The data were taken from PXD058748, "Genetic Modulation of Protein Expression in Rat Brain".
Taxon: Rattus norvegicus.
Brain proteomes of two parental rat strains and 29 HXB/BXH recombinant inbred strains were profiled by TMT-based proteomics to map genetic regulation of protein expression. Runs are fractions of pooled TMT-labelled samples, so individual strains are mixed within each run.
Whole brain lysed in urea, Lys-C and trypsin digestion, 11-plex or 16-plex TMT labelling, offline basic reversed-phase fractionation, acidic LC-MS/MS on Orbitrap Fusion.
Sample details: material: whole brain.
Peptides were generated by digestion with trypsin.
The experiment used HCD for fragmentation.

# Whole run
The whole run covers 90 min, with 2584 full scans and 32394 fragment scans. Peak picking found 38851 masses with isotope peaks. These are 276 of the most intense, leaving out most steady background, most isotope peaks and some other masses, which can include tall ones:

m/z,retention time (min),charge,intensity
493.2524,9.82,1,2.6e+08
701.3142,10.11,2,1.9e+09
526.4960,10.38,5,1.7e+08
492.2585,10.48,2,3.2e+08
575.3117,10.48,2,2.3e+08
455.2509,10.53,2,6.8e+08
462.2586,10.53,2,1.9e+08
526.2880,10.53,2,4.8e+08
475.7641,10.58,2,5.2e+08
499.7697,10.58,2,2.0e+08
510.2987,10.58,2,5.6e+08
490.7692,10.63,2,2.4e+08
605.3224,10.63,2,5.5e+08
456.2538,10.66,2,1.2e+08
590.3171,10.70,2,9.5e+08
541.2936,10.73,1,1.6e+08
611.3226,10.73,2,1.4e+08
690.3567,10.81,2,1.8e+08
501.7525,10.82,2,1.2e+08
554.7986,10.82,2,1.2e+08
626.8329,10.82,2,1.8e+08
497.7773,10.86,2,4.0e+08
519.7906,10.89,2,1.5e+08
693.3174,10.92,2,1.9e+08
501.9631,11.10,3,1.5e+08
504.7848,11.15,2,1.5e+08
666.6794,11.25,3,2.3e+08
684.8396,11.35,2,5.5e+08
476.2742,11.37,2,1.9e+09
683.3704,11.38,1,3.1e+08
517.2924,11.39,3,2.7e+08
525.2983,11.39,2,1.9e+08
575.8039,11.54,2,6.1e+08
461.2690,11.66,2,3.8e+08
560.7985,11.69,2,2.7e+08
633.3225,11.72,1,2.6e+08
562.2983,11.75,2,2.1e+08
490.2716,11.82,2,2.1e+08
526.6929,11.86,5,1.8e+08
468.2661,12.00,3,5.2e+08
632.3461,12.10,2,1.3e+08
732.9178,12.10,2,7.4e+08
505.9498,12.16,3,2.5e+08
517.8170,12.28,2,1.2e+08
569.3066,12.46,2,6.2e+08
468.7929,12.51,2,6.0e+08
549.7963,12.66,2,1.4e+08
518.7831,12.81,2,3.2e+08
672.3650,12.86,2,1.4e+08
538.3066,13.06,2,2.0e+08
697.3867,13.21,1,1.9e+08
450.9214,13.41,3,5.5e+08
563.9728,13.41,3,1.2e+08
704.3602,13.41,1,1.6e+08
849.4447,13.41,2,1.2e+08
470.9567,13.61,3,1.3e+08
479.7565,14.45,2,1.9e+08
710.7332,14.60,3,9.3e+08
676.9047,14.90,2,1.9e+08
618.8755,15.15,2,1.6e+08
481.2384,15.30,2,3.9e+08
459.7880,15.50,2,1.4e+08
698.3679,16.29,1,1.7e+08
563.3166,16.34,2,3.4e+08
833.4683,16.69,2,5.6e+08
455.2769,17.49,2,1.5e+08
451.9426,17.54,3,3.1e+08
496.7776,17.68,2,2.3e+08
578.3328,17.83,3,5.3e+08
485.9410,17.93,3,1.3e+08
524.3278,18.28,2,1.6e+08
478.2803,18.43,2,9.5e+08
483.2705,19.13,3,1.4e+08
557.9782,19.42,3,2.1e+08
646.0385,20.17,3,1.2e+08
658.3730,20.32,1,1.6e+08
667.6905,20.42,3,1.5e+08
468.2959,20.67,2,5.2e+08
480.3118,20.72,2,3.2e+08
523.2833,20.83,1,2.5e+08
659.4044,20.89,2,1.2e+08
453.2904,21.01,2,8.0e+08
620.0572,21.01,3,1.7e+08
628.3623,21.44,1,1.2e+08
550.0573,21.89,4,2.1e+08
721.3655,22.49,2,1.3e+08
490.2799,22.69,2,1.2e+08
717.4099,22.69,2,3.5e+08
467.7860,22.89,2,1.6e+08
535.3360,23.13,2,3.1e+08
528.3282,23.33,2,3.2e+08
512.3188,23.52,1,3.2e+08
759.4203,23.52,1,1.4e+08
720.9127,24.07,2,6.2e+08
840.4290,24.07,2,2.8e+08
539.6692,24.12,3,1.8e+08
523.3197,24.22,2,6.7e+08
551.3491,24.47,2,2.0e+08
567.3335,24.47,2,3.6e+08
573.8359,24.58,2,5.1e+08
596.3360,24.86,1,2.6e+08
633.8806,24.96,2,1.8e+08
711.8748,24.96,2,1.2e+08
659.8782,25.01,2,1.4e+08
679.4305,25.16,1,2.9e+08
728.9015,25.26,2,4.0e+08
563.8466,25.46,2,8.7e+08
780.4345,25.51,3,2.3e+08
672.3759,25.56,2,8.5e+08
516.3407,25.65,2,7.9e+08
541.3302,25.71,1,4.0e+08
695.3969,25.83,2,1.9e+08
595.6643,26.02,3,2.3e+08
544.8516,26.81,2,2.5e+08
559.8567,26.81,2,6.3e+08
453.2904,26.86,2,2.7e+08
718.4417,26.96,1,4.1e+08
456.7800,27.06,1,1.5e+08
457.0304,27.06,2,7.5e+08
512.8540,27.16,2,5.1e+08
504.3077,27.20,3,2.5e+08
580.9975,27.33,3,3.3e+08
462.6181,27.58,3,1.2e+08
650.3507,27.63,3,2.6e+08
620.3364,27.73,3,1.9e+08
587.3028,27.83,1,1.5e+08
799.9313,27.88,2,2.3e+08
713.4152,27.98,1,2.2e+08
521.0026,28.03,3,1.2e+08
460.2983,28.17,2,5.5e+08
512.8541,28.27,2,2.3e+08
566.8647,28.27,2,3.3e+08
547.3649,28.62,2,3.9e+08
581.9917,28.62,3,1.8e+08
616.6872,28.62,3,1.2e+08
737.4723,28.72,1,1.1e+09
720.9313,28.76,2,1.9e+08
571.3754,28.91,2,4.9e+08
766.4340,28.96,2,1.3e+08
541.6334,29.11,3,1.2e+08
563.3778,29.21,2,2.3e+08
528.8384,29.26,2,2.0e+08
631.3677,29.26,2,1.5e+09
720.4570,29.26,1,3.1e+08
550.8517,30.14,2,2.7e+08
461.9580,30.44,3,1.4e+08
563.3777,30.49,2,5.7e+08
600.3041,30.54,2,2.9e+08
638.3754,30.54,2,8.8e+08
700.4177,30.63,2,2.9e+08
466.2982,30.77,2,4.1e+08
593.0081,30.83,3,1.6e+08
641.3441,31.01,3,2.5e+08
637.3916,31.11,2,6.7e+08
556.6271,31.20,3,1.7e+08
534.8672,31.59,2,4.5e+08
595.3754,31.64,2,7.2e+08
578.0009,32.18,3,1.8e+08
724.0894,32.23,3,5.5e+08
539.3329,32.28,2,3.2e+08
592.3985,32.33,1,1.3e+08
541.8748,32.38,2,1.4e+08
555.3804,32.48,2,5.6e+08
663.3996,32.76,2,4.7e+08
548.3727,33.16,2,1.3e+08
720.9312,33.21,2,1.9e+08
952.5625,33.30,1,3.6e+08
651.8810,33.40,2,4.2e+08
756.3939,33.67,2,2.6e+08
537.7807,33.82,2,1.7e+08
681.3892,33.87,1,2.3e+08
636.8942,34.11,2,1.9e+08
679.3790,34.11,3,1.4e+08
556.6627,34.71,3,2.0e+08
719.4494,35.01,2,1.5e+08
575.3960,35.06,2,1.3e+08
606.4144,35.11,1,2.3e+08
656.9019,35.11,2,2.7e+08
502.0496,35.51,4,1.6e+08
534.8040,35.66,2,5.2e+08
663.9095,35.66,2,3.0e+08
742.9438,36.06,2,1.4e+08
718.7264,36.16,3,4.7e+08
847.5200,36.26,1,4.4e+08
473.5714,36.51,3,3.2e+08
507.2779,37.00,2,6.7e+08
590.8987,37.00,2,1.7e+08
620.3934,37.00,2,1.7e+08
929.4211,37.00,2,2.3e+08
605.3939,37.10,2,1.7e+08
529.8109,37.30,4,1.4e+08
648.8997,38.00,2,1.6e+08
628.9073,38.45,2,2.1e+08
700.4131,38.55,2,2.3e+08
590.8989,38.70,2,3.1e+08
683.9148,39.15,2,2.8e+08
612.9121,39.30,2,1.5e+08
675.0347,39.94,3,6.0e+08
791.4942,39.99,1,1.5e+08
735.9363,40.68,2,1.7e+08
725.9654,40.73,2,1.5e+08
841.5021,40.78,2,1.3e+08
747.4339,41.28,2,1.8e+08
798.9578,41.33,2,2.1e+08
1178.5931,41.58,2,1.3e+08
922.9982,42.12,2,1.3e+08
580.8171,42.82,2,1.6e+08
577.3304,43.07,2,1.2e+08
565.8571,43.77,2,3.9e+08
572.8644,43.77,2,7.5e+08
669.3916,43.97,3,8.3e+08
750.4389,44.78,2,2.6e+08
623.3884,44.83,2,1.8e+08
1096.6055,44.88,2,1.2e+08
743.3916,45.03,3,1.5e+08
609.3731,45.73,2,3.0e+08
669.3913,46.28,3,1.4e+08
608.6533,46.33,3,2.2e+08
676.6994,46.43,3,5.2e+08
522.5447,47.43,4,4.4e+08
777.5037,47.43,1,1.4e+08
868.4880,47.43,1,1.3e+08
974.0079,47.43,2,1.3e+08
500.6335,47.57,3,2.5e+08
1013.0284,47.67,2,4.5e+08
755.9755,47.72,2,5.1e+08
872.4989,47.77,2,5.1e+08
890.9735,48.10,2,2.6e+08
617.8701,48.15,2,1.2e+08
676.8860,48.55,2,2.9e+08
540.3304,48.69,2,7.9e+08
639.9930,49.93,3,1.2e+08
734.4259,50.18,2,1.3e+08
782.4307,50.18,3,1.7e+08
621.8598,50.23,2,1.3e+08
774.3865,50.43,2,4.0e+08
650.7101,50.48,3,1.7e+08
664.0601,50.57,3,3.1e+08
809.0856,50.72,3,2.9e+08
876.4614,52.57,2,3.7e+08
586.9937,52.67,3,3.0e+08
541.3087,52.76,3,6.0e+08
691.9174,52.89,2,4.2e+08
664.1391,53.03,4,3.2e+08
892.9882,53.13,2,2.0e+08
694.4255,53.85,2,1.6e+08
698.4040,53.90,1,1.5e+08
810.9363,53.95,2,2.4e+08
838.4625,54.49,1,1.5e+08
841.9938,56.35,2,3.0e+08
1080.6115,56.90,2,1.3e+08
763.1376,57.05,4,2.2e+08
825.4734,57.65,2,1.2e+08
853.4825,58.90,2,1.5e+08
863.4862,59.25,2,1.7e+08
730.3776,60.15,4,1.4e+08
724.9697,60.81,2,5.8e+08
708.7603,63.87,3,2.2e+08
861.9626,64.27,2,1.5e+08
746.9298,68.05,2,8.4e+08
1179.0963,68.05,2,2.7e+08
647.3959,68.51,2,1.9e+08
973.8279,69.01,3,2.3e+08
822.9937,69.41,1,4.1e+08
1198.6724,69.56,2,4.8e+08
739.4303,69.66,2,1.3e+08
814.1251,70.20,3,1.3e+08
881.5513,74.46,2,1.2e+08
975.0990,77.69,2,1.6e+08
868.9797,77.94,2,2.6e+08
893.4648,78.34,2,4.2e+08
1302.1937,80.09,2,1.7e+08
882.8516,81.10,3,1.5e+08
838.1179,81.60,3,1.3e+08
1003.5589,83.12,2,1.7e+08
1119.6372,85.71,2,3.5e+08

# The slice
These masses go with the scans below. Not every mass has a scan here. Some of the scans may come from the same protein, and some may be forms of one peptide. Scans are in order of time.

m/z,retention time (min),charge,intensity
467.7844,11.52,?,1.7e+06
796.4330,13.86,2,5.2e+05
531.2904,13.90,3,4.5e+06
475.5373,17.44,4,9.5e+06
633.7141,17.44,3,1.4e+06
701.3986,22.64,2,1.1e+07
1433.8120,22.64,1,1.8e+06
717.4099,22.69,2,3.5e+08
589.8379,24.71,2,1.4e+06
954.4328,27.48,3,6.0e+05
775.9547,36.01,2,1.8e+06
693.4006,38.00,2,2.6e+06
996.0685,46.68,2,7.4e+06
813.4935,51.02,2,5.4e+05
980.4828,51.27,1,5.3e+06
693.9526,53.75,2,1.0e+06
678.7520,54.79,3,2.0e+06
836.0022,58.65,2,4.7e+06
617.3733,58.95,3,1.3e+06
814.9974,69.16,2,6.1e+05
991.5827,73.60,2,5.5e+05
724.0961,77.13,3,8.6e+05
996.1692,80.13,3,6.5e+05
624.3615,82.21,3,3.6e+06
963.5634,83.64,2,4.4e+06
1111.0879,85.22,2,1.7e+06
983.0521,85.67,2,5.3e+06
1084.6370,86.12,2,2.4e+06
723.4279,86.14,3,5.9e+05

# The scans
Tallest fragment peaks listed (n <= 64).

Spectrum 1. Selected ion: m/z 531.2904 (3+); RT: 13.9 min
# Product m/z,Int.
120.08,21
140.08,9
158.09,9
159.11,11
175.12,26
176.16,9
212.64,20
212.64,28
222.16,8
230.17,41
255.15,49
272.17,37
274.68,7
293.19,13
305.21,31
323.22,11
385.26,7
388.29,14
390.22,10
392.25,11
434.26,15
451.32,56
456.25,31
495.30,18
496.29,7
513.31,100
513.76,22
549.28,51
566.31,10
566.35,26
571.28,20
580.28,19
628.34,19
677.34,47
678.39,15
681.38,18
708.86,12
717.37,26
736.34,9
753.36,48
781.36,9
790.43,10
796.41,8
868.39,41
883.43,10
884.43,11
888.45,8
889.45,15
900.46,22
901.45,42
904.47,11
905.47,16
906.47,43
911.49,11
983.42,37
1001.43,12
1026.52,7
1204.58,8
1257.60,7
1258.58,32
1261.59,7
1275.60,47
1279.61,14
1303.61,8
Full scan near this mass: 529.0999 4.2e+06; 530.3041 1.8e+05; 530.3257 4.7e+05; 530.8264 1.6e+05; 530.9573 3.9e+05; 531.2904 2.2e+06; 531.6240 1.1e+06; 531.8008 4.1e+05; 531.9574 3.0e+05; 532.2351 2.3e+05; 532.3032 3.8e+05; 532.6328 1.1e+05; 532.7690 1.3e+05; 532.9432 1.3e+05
Proposed sequence: [+304.2071]-SRFTDDDK[+304.2071] (very high, 99%)
From: Rho GDP-dissociation inhibitor 1 (Arhgdia, Q5XI73)
Labelled peaks: 120.08 [immonium F]; 274.68 [b2++]; 305.21 [tag ion]; 390.22 [b4-NH3++]; 392.25 [b1+]; 451.32 [y1+]; 456.25 [b5++]; 513.76 [b6++]; 566.35 [y2+]; 571.28 [b7++]; 678.39 [b3-NH3+]; 681.38 [y3+]; 796.41 [y4+]; 911.49 [b5+]; 1026.52 [b6+]

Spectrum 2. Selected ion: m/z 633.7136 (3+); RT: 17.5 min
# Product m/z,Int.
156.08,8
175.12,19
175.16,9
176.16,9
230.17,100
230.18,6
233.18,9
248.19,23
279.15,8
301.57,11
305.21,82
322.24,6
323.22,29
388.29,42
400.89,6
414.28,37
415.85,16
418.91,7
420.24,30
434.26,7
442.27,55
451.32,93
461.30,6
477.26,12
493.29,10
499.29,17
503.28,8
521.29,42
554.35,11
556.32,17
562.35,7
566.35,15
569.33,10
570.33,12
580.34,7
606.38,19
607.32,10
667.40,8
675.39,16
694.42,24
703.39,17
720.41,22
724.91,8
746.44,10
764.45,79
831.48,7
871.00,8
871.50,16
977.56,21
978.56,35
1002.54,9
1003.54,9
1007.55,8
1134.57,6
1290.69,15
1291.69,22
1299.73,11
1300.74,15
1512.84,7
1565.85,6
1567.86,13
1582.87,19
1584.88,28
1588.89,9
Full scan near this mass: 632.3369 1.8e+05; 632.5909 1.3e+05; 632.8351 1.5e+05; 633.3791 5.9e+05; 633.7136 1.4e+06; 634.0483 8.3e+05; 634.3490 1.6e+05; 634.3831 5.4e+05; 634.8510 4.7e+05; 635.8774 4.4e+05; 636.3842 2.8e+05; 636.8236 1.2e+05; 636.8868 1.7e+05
Proposed sequence: [+304.2071]-HGGFK[+304.2071]PTDK[+304.2071] (very high, 99%)
From: Creatine kinase M-type (Ckm, A6J8N1)
Labelled peaks: 305.21 [tag ion]; 414.28 [a1+]; 442.27 [b1+]; 451.32 [y1+]; 499.29 [b2+]; 556.32 [b3+]; 566.35 [y2+]; 667.40 [y3+]; 675.39 [a4+]; 694.42 [internal GGFK[+304.2071]]; 703.39 [b4+]; 724.91 [b8++]; 746.44 [y4-H2O+]; 764.45 [y4+]

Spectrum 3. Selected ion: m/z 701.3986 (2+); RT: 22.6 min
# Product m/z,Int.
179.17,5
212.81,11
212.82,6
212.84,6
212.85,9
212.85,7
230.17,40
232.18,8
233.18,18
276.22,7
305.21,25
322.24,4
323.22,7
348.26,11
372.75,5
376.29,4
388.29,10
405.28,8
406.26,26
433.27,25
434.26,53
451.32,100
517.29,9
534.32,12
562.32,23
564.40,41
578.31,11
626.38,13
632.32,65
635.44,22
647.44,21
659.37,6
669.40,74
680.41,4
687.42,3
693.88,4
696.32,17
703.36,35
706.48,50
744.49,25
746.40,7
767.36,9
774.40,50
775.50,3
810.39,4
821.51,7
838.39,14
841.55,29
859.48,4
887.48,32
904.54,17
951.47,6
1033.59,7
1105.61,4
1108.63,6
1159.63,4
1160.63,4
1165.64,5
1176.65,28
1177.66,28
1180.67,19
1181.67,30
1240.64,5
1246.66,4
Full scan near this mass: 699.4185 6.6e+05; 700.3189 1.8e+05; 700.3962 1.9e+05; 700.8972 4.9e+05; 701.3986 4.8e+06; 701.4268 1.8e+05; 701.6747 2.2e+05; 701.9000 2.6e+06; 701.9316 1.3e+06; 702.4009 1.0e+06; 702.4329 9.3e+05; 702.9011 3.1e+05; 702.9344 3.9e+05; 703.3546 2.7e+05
Proposed sequence: [+304.2071]-EM[+15.9949]DAALK[+304.2071] (very high, 99%)
From: Inter-alpha-trypsin inhibitor heavy chain H3 (Itih3, Q63416)
Labelled peaks: 305.21 [tag ion]; 406.26 [a1+]; 434.26 [b1+]; 451.32 [y1+]; 517.29 [b2-CH4SO+]; 564.40 [y2+]; 632.32 [b3-CH4SO+]; 635.44 [y3+]; 669.40 [prec-CH4SO++]; 696.32 [b3+]; 703.36 [b4-CH4SO+]; 706.48 [y4+]; 767.36 [b4+]; 774.40 [b5-CH4SO+]; 810.39 [a5+]; 821.51 [y5+]; 838.39 [b5+]; 887.48 [b6-CH4SO+]; 904.54 [y6-CH4SO+]; 951.47 [b6+]

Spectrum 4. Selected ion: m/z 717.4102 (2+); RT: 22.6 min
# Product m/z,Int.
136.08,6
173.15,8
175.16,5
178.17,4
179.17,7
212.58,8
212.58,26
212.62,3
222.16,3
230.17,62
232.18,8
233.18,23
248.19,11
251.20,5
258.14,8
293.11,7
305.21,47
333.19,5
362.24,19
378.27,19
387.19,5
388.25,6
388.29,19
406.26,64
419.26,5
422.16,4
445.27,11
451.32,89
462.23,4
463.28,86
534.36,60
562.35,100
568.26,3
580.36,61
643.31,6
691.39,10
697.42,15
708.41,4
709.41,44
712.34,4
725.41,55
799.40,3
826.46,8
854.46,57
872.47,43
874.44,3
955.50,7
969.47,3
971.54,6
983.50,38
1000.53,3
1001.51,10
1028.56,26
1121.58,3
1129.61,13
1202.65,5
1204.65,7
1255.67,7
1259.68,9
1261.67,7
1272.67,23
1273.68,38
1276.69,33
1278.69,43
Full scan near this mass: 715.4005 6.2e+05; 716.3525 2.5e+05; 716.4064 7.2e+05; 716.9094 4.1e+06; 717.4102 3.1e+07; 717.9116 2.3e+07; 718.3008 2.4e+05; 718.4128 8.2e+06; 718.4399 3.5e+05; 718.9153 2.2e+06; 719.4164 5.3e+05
Proposed sequence: [+304.2071]-TGVYEEK[+304.2071] (very high, 99%)
From: Calnexin (Canx, P35565)
Labelled peaks: 136.08 [immonium Y]; 293.11 [internal YE]; 305.21 [tag ion]; 378.27 [a1+]; 406.26 [b1+]; 422.16 [internal YEE]; 445.27 [b2-H2O+]; 451.32 [y1+]; 463.28 [b2+]; 534.36 [a3+]; 562.35 [b3+]; 580.36 [y2+]; 691.39 [y3-H2O+]; 697.42 [a4+]; 708.41 [prec-H2O++]; 709.41 [y3+]; 725.41 [b4+]; 826.46 [a5+]; 854.46 [b5+]; 872.47 [y4+]; 955.50 [a6+]; 971.54 [y5+]; 983.50 [b6+]; 1028.56 [y6+]

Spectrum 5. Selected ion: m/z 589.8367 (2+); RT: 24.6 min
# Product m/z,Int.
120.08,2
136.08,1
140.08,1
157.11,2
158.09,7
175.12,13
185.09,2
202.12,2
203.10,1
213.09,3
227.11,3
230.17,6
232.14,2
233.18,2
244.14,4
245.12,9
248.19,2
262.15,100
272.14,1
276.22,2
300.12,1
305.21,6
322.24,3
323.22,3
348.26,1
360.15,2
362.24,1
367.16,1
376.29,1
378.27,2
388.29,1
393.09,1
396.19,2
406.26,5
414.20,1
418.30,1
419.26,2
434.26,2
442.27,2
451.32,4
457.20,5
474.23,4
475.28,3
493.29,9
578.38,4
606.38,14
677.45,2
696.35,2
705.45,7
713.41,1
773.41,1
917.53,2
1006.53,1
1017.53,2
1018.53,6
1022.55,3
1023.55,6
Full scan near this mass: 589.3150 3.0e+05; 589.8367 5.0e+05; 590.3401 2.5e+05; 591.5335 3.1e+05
Proposed sequence: [+304.2071]-TSLVPDSR (very high, 98%)
From: ArfGAP with FG repeats 2 (Agfg2, A0A8I6GAX8)
Labelled peaks: 157.11 [y1-H2O+]; 158.09 [y1-NH3+]; 175.12 [y1+]; 185.09 [internal PD-CO]; 213.09 [internal PD]; 244.14 [y2-H2O+]; 245.12 [y2-NH3+]; 262.15 [y2+]; 300.12 [internal PDS]; 305.21 [tag ion]; 360.15 [y3-NH3+]; 378.27 [a1+]; 406.26 [b1+]; 457.20 [y4-NH3+]; 474.23 [y4+]; 475.28 [b2-H2O+]; 493.29 [b2+]; 578.38 [a3+]; 606.38 [b3+]; 677.45 [a4+]; 705.45 [b4+]; 773.41 [y7+]; 917.53 [b6+]

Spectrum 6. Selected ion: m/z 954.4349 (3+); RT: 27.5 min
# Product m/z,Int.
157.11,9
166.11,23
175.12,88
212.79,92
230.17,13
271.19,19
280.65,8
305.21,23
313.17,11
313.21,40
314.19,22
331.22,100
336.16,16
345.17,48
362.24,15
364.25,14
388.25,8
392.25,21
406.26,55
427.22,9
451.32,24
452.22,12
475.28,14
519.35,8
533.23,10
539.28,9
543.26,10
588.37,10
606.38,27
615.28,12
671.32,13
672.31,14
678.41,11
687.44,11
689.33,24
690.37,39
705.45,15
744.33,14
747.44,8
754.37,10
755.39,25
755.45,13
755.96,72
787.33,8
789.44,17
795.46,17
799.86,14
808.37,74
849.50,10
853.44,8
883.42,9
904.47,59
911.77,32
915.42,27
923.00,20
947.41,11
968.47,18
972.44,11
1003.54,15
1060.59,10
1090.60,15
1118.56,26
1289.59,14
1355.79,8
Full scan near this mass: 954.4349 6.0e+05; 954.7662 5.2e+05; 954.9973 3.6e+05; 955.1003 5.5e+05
Proposed sequence: [+304.2071]-SM[+15.9949]SQVDVDSGIENM[+15.9949]EVDENDRR (high, 90%)
From: Ubiquitin conjugation factor E4 (Ube4b, A0A8I6GAW9)
Labelled peaks: 157.11 [y1-H2O+]; 166.11 [y2++]; 175.12 [y1+]; 280.65 [y4++]; 305.21 [tag ion]; 313.21 [y2-H2O+]; 314.19 [y2-NH3+]; 331.22 [y2+]; 336.16 [y5-H2O++]; 345.17 [y5++]; 364.25 [a1+]; 392.25 [b1+]; 452.22 [y7++]; 475.28 [b2-CH4SO+]; 539.28 [b2+]; 543.26 [y4-NH3+]; 671.32 [y5-H2O+]; 672.31 [y5-NH3+]; 689.33 [y5+]; 690.37 [b4-CH4SO+]; 754.37 [b4+]; 787.33 [y6-NH3+]; 789.44 [b5-CH4SO+]; 853.44 [b5+]; 904.47 [b6-CH4SO+]; 915.42 [y16-CH4SO++]; 947.41 [y16++]; 968.47 [b6+]; 1003.54 [b7-CH4SO+]; 1118.56 [b8-CH4SO+]

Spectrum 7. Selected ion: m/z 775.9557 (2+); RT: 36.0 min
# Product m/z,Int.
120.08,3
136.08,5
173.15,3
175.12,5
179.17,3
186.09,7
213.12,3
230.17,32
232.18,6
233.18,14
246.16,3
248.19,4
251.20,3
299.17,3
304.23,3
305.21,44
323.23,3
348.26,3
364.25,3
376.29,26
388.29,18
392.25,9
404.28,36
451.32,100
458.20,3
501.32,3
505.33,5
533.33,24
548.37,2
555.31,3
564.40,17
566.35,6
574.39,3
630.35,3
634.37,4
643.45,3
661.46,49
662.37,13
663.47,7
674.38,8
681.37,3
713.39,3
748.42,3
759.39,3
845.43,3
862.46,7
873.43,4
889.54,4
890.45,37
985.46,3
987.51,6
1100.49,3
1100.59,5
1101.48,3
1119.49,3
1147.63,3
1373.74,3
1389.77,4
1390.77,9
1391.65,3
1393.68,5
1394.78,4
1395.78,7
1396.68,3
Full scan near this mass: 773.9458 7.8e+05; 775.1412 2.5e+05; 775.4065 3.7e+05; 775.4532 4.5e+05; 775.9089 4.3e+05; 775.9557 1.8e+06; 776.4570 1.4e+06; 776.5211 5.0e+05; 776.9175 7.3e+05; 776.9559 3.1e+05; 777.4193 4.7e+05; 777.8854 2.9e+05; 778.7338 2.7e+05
Proposed sequence: [+304.2071]-VEENNPLK[+304.2071] (high, 85%) / something else (very low, 15%)
From: SET binding factor 2 (Sbf2, A0A8I6A009)
Labelled peaks: 305.21 [tag ion]; 376.29 [a1+]; 404.28 [b1+]; 451.32 [y1+]; 505.33 [a2+]; 533.33 [b2+]; 564.40 [y2+]; 634.37 [a3+]; 643.45 [y3-H2O+]; 661.46 [y3+]; 662.37 [b3+]; 862.46 [a5+]; 873.43 [b5-NH3+]; 889.54 [y5+]; 890.45 [b5+]; 987.51 [b6+]; 1100.59 [b7+]; 1147.63 [y7+]

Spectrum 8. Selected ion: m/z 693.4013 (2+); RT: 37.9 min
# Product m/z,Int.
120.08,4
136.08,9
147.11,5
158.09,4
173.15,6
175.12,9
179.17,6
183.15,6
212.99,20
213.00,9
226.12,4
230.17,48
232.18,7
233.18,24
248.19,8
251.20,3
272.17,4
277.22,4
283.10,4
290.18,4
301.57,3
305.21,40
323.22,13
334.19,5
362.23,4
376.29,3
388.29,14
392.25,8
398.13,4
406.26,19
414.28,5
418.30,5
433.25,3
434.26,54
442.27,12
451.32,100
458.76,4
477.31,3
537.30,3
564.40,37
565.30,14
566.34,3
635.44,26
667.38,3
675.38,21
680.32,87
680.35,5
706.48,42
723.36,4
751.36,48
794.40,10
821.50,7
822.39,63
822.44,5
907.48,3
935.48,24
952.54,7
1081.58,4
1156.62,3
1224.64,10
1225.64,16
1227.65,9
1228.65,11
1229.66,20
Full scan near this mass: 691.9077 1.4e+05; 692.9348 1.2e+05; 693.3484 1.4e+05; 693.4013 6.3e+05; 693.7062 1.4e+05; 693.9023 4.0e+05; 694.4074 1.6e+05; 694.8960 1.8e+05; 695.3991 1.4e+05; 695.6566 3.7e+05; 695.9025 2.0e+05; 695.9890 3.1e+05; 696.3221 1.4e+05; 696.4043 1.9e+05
Against scan 3, the neutral mass is about 15.99 Da lighter. The peaks in common include that scan's b1+, y1+, y2+, y3+, y4+ and y5+. Moved by the same mass: scan 3's b3+ to 680.32, b4+ to 751.36, b5+ to 822.39, b6+ to 935.48.
Proposed sequence: [+304.2071]-EMDAALK[+304.2071] (very high, 99%)
From: Inter-alpha-trypsin inhibitor heavy chain H3 (Itih3, Q63416)
Labelled peaks: 305.21 [tag ion]; 406.26 [a1+]; 434.26 [b1+]; 451.32 [y1+]; 537.30 [a2+]; 564.40 [y2+]; 565.30 [b2+]; 635.44 [y3+]; 680.32 [b3+]; 706.48 [y4+]; 723.36 [a4+]; 751.36 [b4+]; 821.50 [y5+]; 822.39 [b5+]; 907.48 [a6+]; 935.48 [b6+]

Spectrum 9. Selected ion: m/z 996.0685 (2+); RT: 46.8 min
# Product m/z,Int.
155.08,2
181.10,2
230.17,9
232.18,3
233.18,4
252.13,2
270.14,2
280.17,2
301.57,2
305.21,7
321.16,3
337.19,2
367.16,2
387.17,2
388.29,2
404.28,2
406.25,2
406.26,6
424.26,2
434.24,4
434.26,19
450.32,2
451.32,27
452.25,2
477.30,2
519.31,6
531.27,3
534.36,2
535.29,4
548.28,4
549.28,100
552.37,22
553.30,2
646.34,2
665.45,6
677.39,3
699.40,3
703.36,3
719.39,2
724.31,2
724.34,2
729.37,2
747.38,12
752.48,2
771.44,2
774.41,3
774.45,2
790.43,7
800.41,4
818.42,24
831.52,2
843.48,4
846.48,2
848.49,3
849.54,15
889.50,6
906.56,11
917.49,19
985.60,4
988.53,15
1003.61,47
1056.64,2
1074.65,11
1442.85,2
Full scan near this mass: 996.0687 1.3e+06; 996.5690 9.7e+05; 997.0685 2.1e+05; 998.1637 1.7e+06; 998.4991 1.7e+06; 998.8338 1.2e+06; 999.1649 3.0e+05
Proposed sequence: [+304.2071]-EDPTAVAPGPSLTK[+304.2071] (very high, 99%)
From: LIM and calponin homology domains 1 (Limch1, A0A8I5XVC5)
Labelled peaks: 155.08 [internal PG]; 252.13 [internal PGP]; 270.14 [internal PTA]; 305.21 [tag ion]; 406.26 [a1+]; 434.26 [b1+]; 451.32 [y1+]; 452.25 [internal PGPSL]; 531.27 [b2-H2O+]; 534.36 [y2-H2O+]; 549.28 [b2+]; 552.37 [y2+]; 553.30 [internal PGPSLT]; 646.34 [b3+]; 665.45 [y3+]; 719.39 [a4+]; 729.37 [b4-H2O+]; 747.38 [b4+]; 752.48 [y4+]; 790.43 [a5+]; 800.41 [b5-H2O+]; 818.42 [b5+]; 831.52 [y5-H2O+]; 849.54 [y5+]; 889.50 [a6+]; 906.56 [y6+]; 917.49 [b6+]; 985.60 [y7-H2O+]; 988.53 [b7+]; 1003.61 [y7+]; 1056.64 [y8-H2O+]; 1074.65 [y8+]; 1442.85 [y12+]

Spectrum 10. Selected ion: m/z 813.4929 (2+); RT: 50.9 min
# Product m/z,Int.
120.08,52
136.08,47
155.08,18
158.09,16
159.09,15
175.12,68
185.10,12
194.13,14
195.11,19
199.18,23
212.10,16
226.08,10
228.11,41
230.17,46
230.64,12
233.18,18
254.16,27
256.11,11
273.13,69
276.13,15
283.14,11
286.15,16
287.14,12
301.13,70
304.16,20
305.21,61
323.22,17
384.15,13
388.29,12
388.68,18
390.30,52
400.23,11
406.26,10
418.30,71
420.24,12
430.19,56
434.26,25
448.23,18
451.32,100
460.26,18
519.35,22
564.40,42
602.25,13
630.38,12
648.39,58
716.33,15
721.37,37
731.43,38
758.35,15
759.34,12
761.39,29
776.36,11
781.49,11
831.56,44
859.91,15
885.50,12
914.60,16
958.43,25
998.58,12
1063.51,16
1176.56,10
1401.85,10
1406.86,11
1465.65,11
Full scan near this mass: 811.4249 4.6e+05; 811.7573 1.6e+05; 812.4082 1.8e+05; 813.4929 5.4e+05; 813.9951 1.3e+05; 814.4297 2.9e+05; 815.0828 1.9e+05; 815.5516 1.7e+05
Proposed sequence: [+304.2071]-ITEM[+15.9949]PGIIK[+304.2071] (very high, 99%)
From: DnaJ heat shock protein family (Hsp40) member C13 (Dnajc13, A0A8I6AFJ7)
Labelled peaks: 305.21 [tag ion]; 390.30 [a1+]; 418.30 [b1+]; 451.32 [y1+]; 519.35 [b2+]; 564.40 [y2+]; 630.38 [b3-H2O+]; 648.39 [b3+]; 731.43 [b4-CH4SO+]; 781.49 [prec-CH4SO++]; 831.56 [y5+]; 885.50 [b6-CH4SO+]; 914.60 [y6-CH4SO+]; 998.58 [b7-CH4SO+]

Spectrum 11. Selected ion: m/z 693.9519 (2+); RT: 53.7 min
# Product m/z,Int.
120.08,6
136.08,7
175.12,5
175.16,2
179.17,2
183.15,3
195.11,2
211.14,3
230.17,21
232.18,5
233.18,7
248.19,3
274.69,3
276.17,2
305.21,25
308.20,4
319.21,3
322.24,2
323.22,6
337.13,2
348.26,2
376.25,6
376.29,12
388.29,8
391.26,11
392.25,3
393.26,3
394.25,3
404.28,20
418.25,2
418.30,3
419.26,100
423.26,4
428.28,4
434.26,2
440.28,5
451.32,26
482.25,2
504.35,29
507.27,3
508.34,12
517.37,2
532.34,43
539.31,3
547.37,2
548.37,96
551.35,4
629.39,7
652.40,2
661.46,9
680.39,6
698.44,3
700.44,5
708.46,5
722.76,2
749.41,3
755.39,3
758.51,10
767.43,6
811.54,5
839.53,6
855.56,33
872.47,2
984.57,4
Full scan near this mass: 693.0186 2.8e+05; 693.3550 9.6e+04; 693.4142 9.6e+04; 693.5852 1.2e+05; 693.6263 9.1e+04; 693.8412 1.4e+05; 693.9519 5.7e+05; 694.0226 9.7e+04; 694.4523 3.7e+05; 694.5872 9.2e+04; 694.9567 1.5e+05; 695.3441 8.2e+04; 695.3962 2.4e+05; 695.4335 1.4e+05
Proposed sequence: [+304.2071]-NLPPLPK[+304.2071] (very high, 99%)
From: Inter-alpha-trypsin inhibitor heavy chain 5 (Itih5, M0RAR2)
Labelled peaks: 183.15 [internal LP-CO]; 195.11 [internal PP]; 211.14 [internal LP]; 305.21 [tag ion]; 308.20 [internal LPP]; 391.26 [a1+]; 419.26 [b1+]; 428.28 [y5++]; 451.32 [y1+]; 504.35 [a2+]; 532.34 [b2+]; 548.37 [y2+]; 629.39 [b3+]; 661.46 [y3+]; 758.51 [y4+]; 811.54 [a5+]; 839.53 [b5+]; 855.56 [y5+]

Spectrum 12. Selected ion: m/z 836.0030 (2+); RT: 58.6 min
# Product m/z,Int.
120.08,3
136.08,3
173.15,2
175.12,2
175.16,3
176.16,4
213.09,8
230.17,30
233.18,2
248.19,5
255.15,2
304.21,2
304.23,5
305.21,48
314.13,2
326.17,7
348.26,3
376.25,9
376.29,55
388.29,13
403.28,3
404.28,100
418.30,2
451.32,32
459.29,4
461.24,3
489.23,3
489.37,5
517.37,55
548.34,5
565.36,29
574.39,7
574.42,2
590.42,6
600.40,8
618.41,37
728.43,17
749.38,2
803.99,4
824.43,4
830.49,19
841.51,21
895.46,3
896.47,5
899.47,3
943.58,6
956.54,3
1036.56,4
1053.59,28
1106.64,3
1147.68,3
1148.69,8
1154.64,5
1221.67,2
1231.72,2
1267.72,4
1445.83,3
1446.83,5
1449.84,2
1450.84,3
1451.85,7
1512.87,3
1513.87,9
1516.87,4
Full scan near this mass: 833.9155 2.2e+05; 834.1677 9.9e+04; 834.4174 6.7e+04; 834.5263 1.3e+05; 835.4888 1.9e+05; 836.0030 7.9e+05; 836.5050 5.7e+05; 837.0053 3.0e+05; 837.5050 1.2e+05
Proposed sequence: [+304.2071]-VLTPDLYNK[+304.2071] (very high, 99%)
From: Creatine kinase M-type (Ckm, A6J8N1)
Labelled peaks: 136.08 [immonium Y]; 213.09 [internal PD]; 305.21 [tag ion]; 314.13 [internal TPD]; 326.17 [internal PDL]; 376.29 [a1+]; 404.28 [b1+]; 451.32 [y1+]; 489.23 [internal PDLY]; 489.37 [a2+]; 517.37 [b2+]; 548.34 [y2-NH3+]; 565.36 [y2+]; 590.42 [a3+]; 600.40 [b3-H2O+]; 618.41 [b3+]; 728.43 [y3+]; 830.49 [b5+]; 841.51 [y4+]; 943.58 [b6+]; 956.54 [y5+]; 1036.56 [y6-NH3+]; 1053.59 [y6+]; 1106.64 [b7+]; 1154.64 [y7+]; 1267.72 [y8+]

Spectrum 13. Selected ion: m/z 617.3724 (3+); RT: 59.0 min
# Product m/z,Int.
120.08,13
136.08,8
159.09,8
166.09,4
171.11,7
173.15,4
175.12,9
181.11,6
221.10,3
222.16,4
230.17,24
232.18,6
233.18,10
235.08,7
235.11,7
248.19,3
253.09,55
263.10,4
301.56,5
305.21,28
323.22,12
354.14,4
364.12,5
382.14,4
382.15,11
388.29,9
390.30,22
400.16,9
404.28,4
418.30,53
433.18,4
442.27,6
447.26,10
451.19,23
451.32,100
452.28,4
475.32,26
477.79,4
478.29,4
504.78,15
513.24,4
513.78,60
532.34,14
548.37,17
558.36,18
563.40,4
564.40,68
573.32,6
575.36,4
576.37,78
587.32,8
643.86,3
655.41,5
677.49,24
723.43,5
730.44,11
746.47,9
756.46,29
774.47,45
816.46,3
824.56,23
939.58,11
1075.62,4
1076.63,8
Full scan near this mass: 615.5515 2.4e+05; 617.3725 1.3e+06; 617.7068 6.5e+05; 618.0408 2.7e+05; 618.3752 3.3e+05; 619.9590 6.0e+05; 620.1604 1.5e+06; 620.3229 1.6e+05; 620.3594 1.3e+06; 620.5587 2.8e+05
Proposed sequence: [+304.2071]-IGTPTHDFLLK[+304.2071] (very high, 99%)
From: Ribosomal oxygenase 2 (Riox2, Q8CFC1)
Labelled peaks: 120.08 [immonium F]; 235.11 [internal DF-CO]; 253.09 [internal HD]; 263.10 [internal DF]; 305.21 [tag ion]; 354.14 [internal THD]; 390.30 [a1+]; 400.16 [internal HDF]; 418.30 [b1+]; 447.26 [b6-H2O++]; 451.19 [internal PTHD]; 451.32 [y1+]; 475.32 [b2+]; 504.78 [b7-H2O++]; 513.24 [internal HDFL]; 513.78 [b7++]; 548.37 [a3+]; 558.36 [b3-H2O+]; 564.40 [y2+]; 576.37 [b3+]; 587.32 [b8++]; 643.86 [b9++]; 655.41 [b4-H2O+]; 677.49 [y3+]; 746.47 [a5+]; 756.46 [b5-H2O+]; 774.47 [b5+]; 824.56 [y4+]; 939.58 [y5+]

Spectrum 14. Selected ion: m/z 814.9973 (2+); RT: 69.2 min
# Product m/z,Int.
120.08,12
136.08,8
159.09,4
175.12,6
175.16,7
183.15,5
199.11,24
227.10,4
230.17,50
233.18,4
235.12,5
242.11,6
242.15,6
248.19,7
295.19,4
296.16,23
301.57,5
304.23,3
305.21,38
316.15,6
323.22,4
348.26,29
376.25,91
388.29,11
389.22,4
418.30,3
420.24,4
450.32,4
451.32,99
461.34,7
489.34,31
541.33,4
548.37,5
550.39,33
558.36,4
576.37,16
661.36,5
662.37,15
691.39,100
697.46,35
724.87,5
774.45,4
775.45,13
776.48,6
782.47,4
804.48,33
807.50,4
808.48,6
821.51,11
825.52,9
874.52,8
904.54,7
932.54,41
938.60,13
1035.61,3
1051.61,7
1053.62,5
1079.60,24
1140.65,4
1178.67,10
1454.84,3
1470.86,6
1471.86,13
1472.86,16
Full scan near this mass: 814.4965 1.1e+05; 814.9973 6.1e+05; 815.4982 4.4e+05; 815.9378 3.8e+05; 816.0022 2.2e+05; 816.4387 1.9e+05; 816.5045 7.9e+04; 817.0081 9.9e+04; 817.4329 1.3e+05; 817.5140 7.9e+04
Proposed sequence: [+304.2071]-ALSDLQFVK[+304.2071] (very high, 99%)
From: Metal transporter CNNM2 (Cnnm2, Q5U2P1)
Labelled peaks: 120.08 [immonium F]; 242.15 [internal LQ]; 305.21 [tag ion]; 316.15 [internal LSD]; 348.26 [a1+]; 376.25 [b1+]; 389.22 [internal LQF]; 451.32 [y1+]; 461.34 [a2+]; 489.34 [b2+]; 548.37 [a3+]; 550.39 [y2+]; 558.36 [b3-H2O+]; 576.37 [b3+]; 691.39 [b4+]; 697.46 [y3+]; 776.48 [a5+]; 804.48 [b5+]; 807.50 [y4-H2O+]; 808.48 [y4-NH3+]; 825.52 [y4+]; 904.54 [a6+]; 932.54 [b6+]; 938.60 [y5+]; 1035.61 [y6-H2O+]; 1051.61 [a7+]; 1053.62 [y6+]; 1079.60 [b7+]; 1140.65 [y7+]; 1178.67 [b8+]

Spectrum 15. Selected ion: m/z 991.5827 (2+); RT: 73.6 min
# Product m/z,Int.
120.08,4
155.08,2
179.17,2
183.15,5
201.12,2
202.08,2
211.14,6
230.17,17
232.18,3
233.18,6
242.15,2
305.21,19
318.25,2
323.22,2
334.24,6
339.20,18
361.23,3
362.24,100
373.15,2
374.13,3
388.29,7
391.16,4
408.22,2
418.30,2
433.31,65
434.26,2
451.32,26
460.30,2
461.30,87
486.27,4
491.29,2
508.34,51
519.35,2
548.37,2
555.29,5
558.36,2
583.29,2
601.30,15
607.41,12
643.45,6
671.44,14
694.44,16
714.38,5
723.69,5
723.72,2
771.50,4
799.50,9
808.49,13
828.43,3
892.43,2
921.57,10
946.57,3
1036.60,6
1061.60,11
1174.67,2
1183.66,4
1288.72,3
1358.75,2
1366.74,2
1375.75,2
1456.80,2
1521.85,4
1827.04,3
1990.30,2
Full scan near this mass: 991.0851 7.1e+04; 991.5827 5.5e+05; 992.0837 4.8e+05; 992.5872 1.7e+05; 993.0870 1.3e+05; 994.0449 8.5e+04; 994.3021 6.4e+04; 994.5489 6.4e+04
Proposed sequence: [+304.2071]-GVPLQFDINSVGK[+304.2071] (very high, 99%)
From: UAP56-interacting factor (Fyttd1, Q7TQ84)
Labelled peaks: 120.08 [immonium F]; 183.15 [internal PL-CO]; 202.08 [internal NS]; 211.14 [internal PL]; 242.15 [internal LQ]; 305.21 [tag ion]; 334.24 [a1+]; 339.20 [internal PLQ]; 362.24 [b1+]; 391.16 [internal QFD]; 433.31 [a2+]; 451.32 [y1+]; 461.30 [b2+]; 486.27 [internal PLQF]; 508.34 [y2+]; 558.36 [b3+]; 601.30 [internal PLQFD]; 607.41 [y3+]; 643.45 [a4+]; 671.44 [b4+]; 694.44 [y4+]; 714.38 [internal PLQFDI]; 771.50 [a5+]; 799.50 [b5+]; 808.49 [y5+]; 921.57 [y6+]; 946.57 [b6+]; 1036.60 [y7+]; 1061.60 [b7+]; 1174.67 [b8+]; 1183.66 [y8+]; 1288.72 [b9+]; 1375.75 [b10+]; 1456.80 [b11-H2O+]; 1521.85 [y11+]

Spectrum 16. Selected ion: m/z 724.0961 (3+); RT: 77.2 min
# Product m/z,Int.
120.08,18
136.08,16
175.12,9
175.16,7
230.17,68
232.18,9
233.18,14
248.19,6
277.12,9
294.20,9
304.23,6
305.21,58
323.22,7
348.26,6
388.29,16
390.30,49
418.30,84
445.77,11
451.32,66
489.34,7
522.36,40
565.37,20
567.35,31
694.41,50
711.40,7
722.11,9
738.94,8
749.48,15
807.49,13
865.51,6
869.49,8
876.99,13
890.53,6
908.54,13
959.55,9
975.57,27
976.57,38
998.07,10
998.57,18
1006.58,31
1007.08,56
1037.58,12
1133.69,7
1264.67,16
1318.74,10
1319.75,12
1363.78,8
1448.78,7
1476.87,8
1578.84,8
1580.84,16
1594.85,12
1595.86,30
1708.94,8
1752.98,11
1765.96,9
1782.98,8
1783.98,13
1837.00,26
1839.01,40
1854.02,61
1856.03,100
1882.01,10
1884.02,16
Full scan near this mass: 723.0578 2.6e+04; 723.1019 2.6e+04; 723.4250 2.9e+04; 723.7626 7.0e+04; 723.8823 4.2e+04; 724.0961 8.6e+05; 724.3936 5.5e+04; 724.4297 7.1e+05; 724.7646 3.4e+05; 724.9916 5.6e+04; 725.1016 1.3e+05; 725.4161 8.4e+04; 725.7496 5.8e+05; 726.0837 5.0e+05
Proposed sequence: [+304.2071]-IFELTELRDNLAK[+304.2071] (very high, 99%)
From: Homer protein homolog 1 (Homer1, Q9Z214)
Labelled peaks: 120.08 [immonium F]; 305.21 [tag ion]; 390.30 [a1+]; 418.30 [b1+]; 451.32 [y1+]; 522.36 [y2+]; 565.37 [b2+]; 567.35 [y7++]; 694.41 [b3+]; 711.40 [b9++]; 738.94 [y10++]; 749.48 [y4+]; 807.49 [b4+]; 876.99 [y12++]; 890.53 [b5-H2O+]; 908.54 [b5+]; 1037.58 [b6+]; 1133.69 [y7+]; 1363.78 [y9+]; 1476.87 [y10+]; 1752.98 [y12+]

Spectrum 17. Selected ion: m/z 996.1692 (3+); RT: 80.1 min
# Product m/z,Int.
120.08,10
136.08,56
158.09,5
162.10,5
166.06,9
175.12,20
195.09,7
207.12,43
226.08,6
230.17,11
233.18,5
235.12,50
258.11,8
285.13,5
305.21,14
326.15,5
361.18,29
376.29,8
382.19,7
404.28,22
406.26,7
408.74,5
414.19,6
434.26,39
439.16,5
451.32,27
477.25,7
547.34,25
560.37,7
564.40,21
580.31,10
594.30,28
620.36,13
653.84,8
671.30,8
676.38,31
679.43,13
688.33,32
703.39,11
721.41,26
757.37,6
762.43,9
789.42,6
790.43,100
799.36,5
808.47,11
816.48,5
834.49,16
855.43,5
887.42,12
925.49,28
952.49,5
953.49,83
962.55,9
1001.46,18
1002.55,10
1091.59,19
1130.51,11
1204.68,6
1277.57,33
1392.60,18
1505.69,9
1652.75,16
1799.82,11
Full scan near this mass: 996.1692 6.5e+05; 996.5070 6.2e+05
Proposed sequence: [+304.2071]-VSETLQEIYNSDWDGHEDLK[+304.2071] (very high, 99%)
From: Bridging integrator 2 (Bin2, Q68FR2)
Labelled peaks: 136.08 [immonium Y]; 305.21 [tag ion]; 376.29 [a1+]; 404.28 [b1+]; 439.16 [internal DGHE]; 451.32 [y1+]; 564.40 [y2+]; 620.36 [b3+]; 679.43 [y3+]; 703.39 [b4-H2O+]; 721.41 [b4+]; 808.47 [y4+]; 816.48 [b5-H2O+]; 834.49 [b5+]; 962.55 [b6+]; 1002.55 [y6+]; 1091.59 [b7+]; 1204.68 [b8+]

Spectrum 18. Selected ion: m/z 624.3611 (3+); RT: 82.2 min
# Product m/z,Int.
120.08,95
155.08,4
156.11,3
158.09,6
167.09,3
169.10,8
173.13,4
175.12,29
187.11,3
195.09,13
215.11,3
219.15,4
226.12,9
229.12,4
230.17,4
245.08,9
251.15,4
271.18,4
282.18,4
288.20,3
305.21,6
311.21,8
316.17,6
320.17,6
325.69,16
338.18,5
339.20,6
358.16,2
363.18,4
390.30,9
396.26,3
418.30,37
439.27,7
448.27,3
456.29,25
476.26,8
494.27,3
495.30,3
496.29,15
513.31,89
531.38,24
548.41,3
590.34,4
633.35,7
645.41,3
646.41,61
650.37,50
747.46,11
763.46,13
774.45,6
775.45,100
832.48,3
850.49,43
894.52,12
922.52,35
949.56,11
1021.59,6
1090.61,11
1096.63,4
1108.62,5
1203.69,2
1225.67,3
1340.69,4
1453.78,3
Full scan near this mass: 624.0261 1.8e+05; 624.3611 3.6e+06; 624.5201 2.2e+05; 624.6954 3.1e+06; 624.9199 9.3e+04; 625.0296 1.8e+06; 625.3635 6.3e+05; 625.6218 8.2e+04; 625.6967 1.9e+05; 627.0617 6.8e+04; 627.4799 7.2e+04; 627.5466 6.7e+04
Proposed sequence: [+304.2071]-LLDEFVSLHGPALR (very high, 99%)
From: Tubulin tyrosine ligase like 12 (Ttll12, D4A1Q9)
Labelled peaks: 120.08 [immonium F]; 155.08 [internal GP]; 158.09 [y1-NH3+]; 167.09 [internal HG-CO]; 169.10 [internal PA]; 175.12 [y1+]; 187.11 [internal VS]; 195.09 [internal HG]; 226.12 [internal GPA]; 229.12 [internal LD]; 245.08 [internal DE]; 251.15 [internal LH]; 271.18 [y2-NH3+]; 282.18 [internal PAL]; 288.20 [y2+]; 305.21 [tag ion]; 320.17 [internal SLH-H2O]; 325.69 [y6++]; 338.18 [internal SLH]; 339.20 [internal GPAL]; 358.16 [internal LDE]; 363.18 [internal HGPA]; 390.30 [a1+]; 418.30 [b1+]; 439.27 [y4-NH3+]; 456.29 [y4+]; 496.29 [y5-NH3+]; 513.31 [y5+]; 531.38 [b2+]; 633.35 [y6-NH3+]; 646.41 [b3+]; 650.37 [y6+]; 747.46 [a4+]; 763.46 [y7+]; 775.45 [b4+]; 832.48 [y8-H2O+]; 850.49 [y8+]; 894.52 [a5+]; 922.52 [b5+]; 949.56 [y9+]; 1021.59 [b6+]; 1090.61 [b7-H2O+]; 1096.63 [y10+]; 1108.62 [b7+]; 1203.69 [b8-H2O+]; 1225.67 [y11+]; 1340.69 [y12+]; 1453.78 [y13+]

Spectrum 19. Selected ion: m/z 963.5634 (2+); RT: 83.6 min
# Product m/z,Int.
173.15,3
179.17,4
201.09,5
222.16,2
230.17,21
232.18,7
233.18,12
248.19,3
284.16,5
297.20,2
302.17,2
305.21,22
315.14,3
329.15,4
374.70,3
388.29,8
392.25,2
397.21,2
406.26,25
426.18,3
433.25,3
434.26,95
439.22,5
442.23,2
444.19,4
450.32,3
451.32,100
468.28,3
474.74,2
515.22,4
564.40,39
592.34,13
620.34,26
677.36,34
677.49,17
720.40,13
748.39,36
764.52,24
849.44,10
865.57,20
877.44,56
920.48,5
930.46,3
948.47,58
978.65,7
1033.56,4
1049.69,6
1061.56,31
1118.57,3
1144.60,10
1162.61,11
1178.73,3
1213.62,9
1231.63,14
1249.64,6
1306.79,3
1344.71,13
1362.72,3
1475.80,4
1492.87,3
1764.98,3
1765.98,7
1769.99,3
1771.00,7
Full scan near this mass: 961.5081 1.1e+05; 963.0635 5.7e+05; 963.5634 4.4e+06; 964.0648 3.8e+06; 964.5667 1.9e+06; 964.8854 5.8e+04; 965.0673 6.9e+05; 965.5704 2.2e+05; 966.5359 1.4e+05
Proposed sequence: [+304.2071]-EWGAEALTSLIK[+304.2071] (very high, 99%)
From: Protein MON2 homolog (Mon2, D3ZCG3)
Labelled peaks: 201.09 [internal AE]; 284.16 [internal LTS-H2O]; 302.17 [internal LTS]; 305.21 [tag ion]; 315.14 [internal WGA]; 329.15 [internal GAEA]; 406.26 [a1+]; 434.26 [b1+]; 444.19 [internal WGAE]; 451.32 [y1+]; 564.40 [y2+]; 592.34 [a2+]; 620.34 [b2+]; 677.36 [b3+]; 677.49 [y3+]; 720.40 [a4+]; 748.39 [b4+]; 764.52 [y4+]; 849.44 [a5+]; 865.57 [y5+]; 877.44 [b5+]; 920.48 [a6+]; 930.46 [b6-H2O+]; 948.47 [b6+]; 978.65 [y6+]; 1033.56 [a7+]; 1049.69 [y7+]; 1061.56 [b7+]; 1144.60 [b8-H2O+]; 1162.61 [b8+]; 1178.73 [y8+]; 1231.63 [b9-H2O+]; 1249.64 [b9+]; 1306.79 [y10+]; 1344.71 [b10-H2O+]; 1362.72 [b10+]; 1475.80 [b11+]; 1492.87 [y11+]

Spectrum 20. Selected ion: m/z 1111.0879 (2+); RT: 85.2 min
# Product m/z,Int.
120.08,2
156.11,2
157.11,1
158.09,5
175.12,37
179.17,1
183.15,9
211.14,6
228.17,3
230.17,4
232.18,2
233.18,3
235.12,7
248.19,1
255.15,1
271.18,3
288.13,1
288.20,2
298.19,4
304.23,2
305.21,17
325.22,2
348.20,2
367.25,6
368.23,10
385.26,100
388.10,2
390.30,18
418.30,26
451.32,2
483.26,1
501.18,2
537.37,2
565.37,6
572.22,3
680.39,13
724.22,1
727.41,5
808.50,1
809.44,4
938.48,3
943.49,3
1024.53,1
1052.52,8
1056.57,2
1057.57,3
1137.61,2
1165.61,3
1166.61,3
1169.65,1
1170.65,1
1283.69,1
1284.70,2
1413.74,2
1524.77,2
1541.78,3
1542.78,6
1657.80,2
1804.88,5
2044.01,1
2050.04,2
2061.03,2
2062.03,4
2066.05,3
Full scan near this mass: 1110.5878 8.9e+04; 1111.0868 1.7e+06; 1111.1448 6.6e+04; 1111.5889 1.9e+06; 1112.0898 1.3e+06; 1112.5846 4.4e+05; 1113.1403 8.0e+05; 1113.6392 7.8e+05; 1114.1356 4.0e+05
Proposed sequence: [+304.2071]-IFDEENILSELNDPLR (very high, 99%)
From: Potassium/sodium hyperpolarization-activated cyclic nucleotide-gated channel 1 (Hcn1, Q9JKB0)
Labelled peaks: 120.08 [immonium F]; 157.11 [y1-H2O+]; 158.09 [y1-NH3+]; 175.12 [y1+]; 183.15 [internal PL-CO]; 211.14 [internal PL]; 271.18 [y2-NH3+]; 288.20 [y2+]; 305.21 [tag ion]; 367.25 [y3-H2O+]; 368.23 [y3-NH3+]; 385.26 [y3+]; 390.30 [a1+]; 418.30 [b1+]; 483.26 [y4-NH3+]; 537.37 [a2+]; 565.37 [b2+]; 680.39 [b3+]; 727.41 [y6+]; 809.44 [b4+]; 938.48 [b5+]; 943.49 [y8+]; 1024.53 [a6+]; 1052.52 [b6+]; 1056.57 [y9+]; 1057.57 [y9+ M+1]; 1137.61 [a7+]; 1165.61 [b7+]; 1166.61 [b7+ M+1]; 1169.65 [y10+]; 1170.65 [y10+ M+1]; 1283.69 [y11+]; 1284.70 [y11+ M+1]; 1541.78 [y13+]

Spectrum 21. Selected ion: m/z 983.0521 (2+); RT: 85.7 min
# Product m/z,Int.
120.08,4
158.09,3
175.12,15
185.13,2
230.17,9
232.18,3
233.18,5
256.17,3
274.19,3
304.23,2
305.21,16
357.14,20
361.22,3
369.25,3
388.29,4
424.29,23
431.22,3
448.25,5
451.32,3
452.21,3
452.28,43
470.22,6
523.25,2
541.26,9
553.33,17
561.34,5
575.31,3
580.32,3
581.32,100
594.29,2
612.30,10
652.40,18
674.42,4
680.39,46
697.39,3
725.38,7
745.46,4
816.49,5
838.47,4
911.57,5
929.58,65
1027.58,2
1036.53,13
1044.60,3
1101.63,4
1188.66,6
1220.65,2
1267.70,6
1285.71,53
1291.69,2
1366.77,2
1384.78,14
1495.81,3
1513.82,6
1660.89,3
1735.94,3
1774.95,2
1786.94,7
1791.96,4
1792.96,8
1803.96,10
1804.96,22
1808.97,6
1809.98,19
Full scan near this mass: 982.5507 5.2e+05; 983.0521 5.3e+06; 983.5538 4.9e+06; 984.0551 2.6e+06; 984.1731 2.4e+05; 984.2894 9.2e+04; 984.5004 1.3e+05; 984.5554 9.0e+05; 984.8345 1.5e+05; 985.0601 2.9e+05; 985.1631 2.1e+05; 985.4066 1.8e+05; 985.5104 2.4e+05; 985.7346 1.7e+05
Proposed sequence: [+304.2071]-FEVPSGDLAALLSSVR (very high, 99%)
From: Tyrosine 3-monooxygenase (Th, P04177)
Labelled peaks: 120.08 [immonium F]; 158.09 [y1-NH3+]; 175.12 [y1+]; 185.13 [internal LA]; 256.17 [internal LAA]; 274.19 [y2+]; 305.21 [tag ion]; 357.14 [internal PSGD]; 361.22 [y3+]; 369.25 [internal LAAL]; 424.29 [a1+]; 431.22 [y4-NH3+]; 448.25 [y4+]; 452.28 [b1+]; 470.22 [internal PSGDL]; 541.26 [internal PSGDLA]; 553.33 [a2+]; 561.34 [y5+]; 581.32 [b2+]; 652.40 [a3+]; 674.42 [y6+]; 680.39 [b3+]; 745.46 [y7+]; 816.49 [y8+]; 911.57 [y9-H2O+]; 929.58 [y9+]; 1027.58 [y10-NH3+]; 1036.53 [b7+]; 1044.60 [y10+]; 1101.63 [y11+]; 1188.66 [y12+]; 1220.65 [b9+]; 1267.70 [y13-H2O+]; 1285.71 [y13+]; 1291.69 [b10+]; 1366.77 [y14-H2O+]; 1384.78 [y14+]; 1495.81 [y15-H2O+]; 1513.82 [y15+]

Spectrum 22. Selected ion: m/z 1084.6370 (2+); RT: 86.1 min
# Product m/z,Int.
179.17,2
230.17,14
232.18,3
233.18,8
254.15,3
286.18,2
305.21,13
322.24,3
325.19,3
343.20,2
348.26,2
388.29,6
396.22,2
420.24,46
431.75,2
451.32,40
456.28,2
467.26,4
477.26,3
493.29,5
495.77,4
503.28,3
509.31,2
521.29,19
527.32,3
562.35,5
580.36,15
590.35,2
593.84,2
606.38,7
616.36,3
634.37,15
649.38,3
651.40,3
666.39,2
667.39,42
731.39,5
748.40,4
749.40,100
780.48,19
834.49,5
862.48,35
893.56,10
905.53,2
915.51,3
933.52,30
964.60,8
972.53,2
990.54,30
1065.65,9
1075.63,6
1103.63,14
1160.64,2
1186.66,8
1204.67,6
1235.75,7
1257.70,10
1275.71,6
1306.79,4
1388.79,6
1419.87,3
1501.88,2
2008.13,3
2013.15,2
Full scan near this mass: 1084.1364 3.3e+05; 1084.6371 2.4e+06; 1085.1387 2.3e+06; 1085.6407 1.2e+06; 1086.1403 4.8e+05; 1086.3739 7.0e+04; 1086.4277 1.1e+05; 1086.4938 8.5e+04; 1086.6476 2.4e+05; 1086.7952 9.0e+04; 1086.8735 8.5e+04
Proposed sequence: [+304.2071]-DTLDLAGLTALLSEK[+304.2071] (very high, 99%)
From: CST complex subunit STN1 (Stn1, Q6AYD2)
Labelled peaks: 286.18 [internal LTA]; 305.21 [tag ion]; 343.20 [internal AGLT]; 420.24 [b1+]; 451.32 [y1+]; 493.29 [a2+]; 503.28 [b2-H2O+]; 521.29 [b2+]; 562.35 [y2-H2O+]; 580.36 [y2+]; 606.38 [a3+]; 616.36 [b3-H2O+]; 634.37 [b3+]; 649.38 [y3-H2O+]; 667.39 [y3+]; 731.39 [b4-H2O+]; 749.40 [b4+]; 780.48 [y4+]; 834.49 [a5+]; 862.48 [b5+]; 893.56 [y5+]; 905.53 [a6+]; 915.51 [b6-H2O+]; 933.52 [b6+]; 964.60 [y6+]; 972.53 [b7-H2O+]; 990.54 [b7+]; 1065.65 [y7+]; 1075.63 [prec-H2O++]; 1103.63 [b8+]; 1186.66 [b9-H2O+]; 1204.67 [b9+]; 1235.75 [y9+]; 1257.70 [b10-H2O+]; 1275.71 [b10+]; 1306.79 [y10+]; 1388.79 [b11+]; 1419.87 [y11+]; 1501.88 [b12+]

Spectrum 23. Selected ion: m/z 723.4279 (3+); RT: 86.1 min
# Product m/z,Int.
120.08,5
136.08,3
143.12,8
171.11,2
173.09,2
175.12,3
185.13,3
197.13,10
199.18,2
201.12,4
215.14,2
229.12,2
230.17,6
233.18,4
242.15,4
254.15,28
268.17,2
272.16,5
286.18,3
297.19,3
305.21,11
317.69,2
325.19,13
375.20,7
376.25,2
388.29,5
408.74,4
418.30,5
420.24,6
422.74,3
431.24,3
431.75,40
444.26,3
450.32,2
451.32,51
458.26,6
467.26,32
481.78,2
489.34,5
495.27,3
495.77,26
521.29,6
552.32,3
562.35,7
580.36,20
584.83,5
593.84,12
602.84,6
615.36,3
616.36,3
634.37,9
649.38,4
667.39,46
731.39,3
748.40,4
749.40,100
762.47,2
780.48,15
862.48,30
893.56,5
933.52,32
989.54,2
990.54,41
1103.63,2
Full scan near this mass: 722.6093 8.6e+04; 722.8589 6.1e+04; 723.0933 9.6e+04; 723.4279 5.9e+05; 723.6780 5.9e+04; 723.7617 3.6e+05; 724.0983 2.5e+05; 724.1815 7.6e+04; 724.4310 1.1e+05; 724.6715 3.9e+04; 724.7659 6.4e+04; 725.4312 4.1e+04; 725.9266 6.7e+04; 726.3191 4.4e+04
The same neutral mass as scan 22, at another charge and at about the same time. Recurring here: that scan's b6+, b7+, b8+, y1+, y2+, y3+, y4+ and y5+.
Proposed sequence: [+304.2071]-DTLDLAGLTALLSEK[+304.2071] (very high, 99%)
From: CST complex subunit STN1 (Stn1, Q6AYD2)
Labelled peaks: 143.12 [internal GL-CO]; 171.11 [internal GL]; 173.09 [internal TA]; 185.13 [internal LA]; 197.13 [internal TL-H2O]; 201.12 [internal LS]; 215.14 [internal TL]; 229.12 [internal LD]; 242.15 [internal LAG]; 254.15 [internal GLT-H2O]; 268.17 [internal LTA-H2O]; 272.16 [internal GLT]; 286.18 [internal LTA]; 305.21 [tag ion]; 420.24 [b1+]; 451.32 [y1+]; 521.29 [b2+]; 562.35 [y2-H2O+]; 580.36 [y2+]; 616.36 [b3-H2O+]; 634.37 [b3+]; 649.38 [y3-H2O+]; 667.39 [y3+]; 731.39 [b4-H2O+]; 749.40 [b4+]; 762.47 [y4-H2O+]; 780.48 [y4+]; 862.48 [b5+]; 893.56 [y5+]; 933.52 [b6+]; 990.54 [b7+]; 1103.63 [b8+]

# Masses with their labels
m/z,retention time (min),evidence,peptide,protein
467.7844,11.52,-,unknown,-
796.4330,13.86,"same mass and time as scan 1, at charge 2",[+304.2071]-SRFTDDDK[+304.2071],Arhgdia
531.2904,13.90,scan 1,[+304.2071]-SRFTDDDK[+304.2071],Arhgdia
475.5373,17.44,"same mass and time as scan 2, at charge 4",[+304.2071]-HGGFK[+304.2071]PTDK[+304.2071],Ckm
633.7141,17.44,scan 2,[+304.2071]-HGGFK[+304.2071]PTDK[+304.2071],Ckm
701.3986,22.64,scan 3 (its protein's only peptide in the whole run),[+304.2071]-EM[+15.9949]DAALK[+304.2071],Itih3 (rests on one peptide)
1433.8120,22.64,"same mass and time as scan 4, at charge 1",[+304.2071]-TGVYEEK[+304.2071],Canx
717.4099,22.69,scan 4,[+304.2071]-TGVYEEK[+304.2071],Canx
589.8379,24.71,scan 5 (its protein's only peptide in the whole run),[+304.2071]-TSLVPDSR,Agfg2 (rests on one peptide)
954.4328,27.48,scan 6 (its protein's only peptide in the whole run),[+304.2071]-SM[+15.9949]SQVDVDSGIENM[+15.9949]EVDENDRR,Ube4b (rests on one peptide)
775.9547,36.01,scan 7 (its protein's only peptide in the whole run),[+304.2071]-VEENNPLK[+304.2071],Sbf2 (rests on one peptide)
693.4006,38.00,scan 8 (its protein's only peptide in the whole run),[+304.2071]-EMDAALK[+304.2071],Itih3 (rests on one peptide)
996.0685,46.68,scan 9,[+304.2071]-EDPTAVAPGPSLTK[+304.2071],Limch1
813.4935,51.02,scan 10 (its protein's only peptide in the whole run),[+304.2071]-ITEM[+15.9949]PGIIK[+304.2071],Dnajc13 (rests on one peptide)
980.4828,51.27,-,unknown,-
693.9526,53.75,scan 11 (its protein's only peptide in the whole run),[+304.2071]-NLPPLPK[+304.2071],Itih5 (rests on one peptide)
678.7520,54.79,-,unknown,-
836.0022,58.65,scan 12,[+304.2071]-VLTPDLYNK[+304.2071],Ckm
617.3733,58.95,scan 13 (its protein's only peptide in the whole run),[+304.2071]-IGTPTHDFLLK[+304.2071],Riox2 (rests on one peptide)
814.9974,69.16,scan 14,[+304.2071]-ALSDLQFVK[+304.2071],Cnnm2
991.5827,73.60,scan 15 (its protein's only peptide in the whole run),[+304.2071]-GVPLQFDINSVGK[+304.2071],Fyttd1 (rests on one peptide)
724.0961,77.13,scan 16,[+304.2071]-IFELTELRDNLAK[+304.2071],Homer1
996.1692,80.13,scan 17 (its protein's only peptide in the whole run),[+304.2071]-VSETLQEIYNSDWDGHEDLK[+304.2071],Bin2 (rests on one peptide)
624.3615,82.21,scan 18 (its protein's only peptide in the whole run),[+304.2071]-LLDEFVSLHGPALR,Ttll12 (rests on one peptide)
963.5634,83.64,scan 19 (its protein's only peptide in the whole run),[+304.2071]-EWGAEALTSLIK[+304.2071],Mon2 (rests on one peptide)
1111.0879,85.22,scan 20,[+304.2071]-IFDEENILSELNDPLR,Hcn1
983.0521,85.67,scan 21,[+304.2071]-FEVPSGDLAALLSSVR,Th
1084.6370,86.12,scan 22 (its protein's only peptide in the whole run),[+304.2071]-DTLDLAGLTALLSEK[+304.2071],Stn1 (rests on one peptide)
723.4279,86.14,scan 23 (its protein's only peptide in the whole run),[+304.2071]-DTLDLAGLTALLSEK[+304.2071],Stn1 (rests on one peptide)

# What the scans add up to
- Scans 2 and 12: 2 peptides of Creatine kinase M-type (Ckm, A6J8N1). These scans cover residues 33-41 and 97-105 of its 381 residues.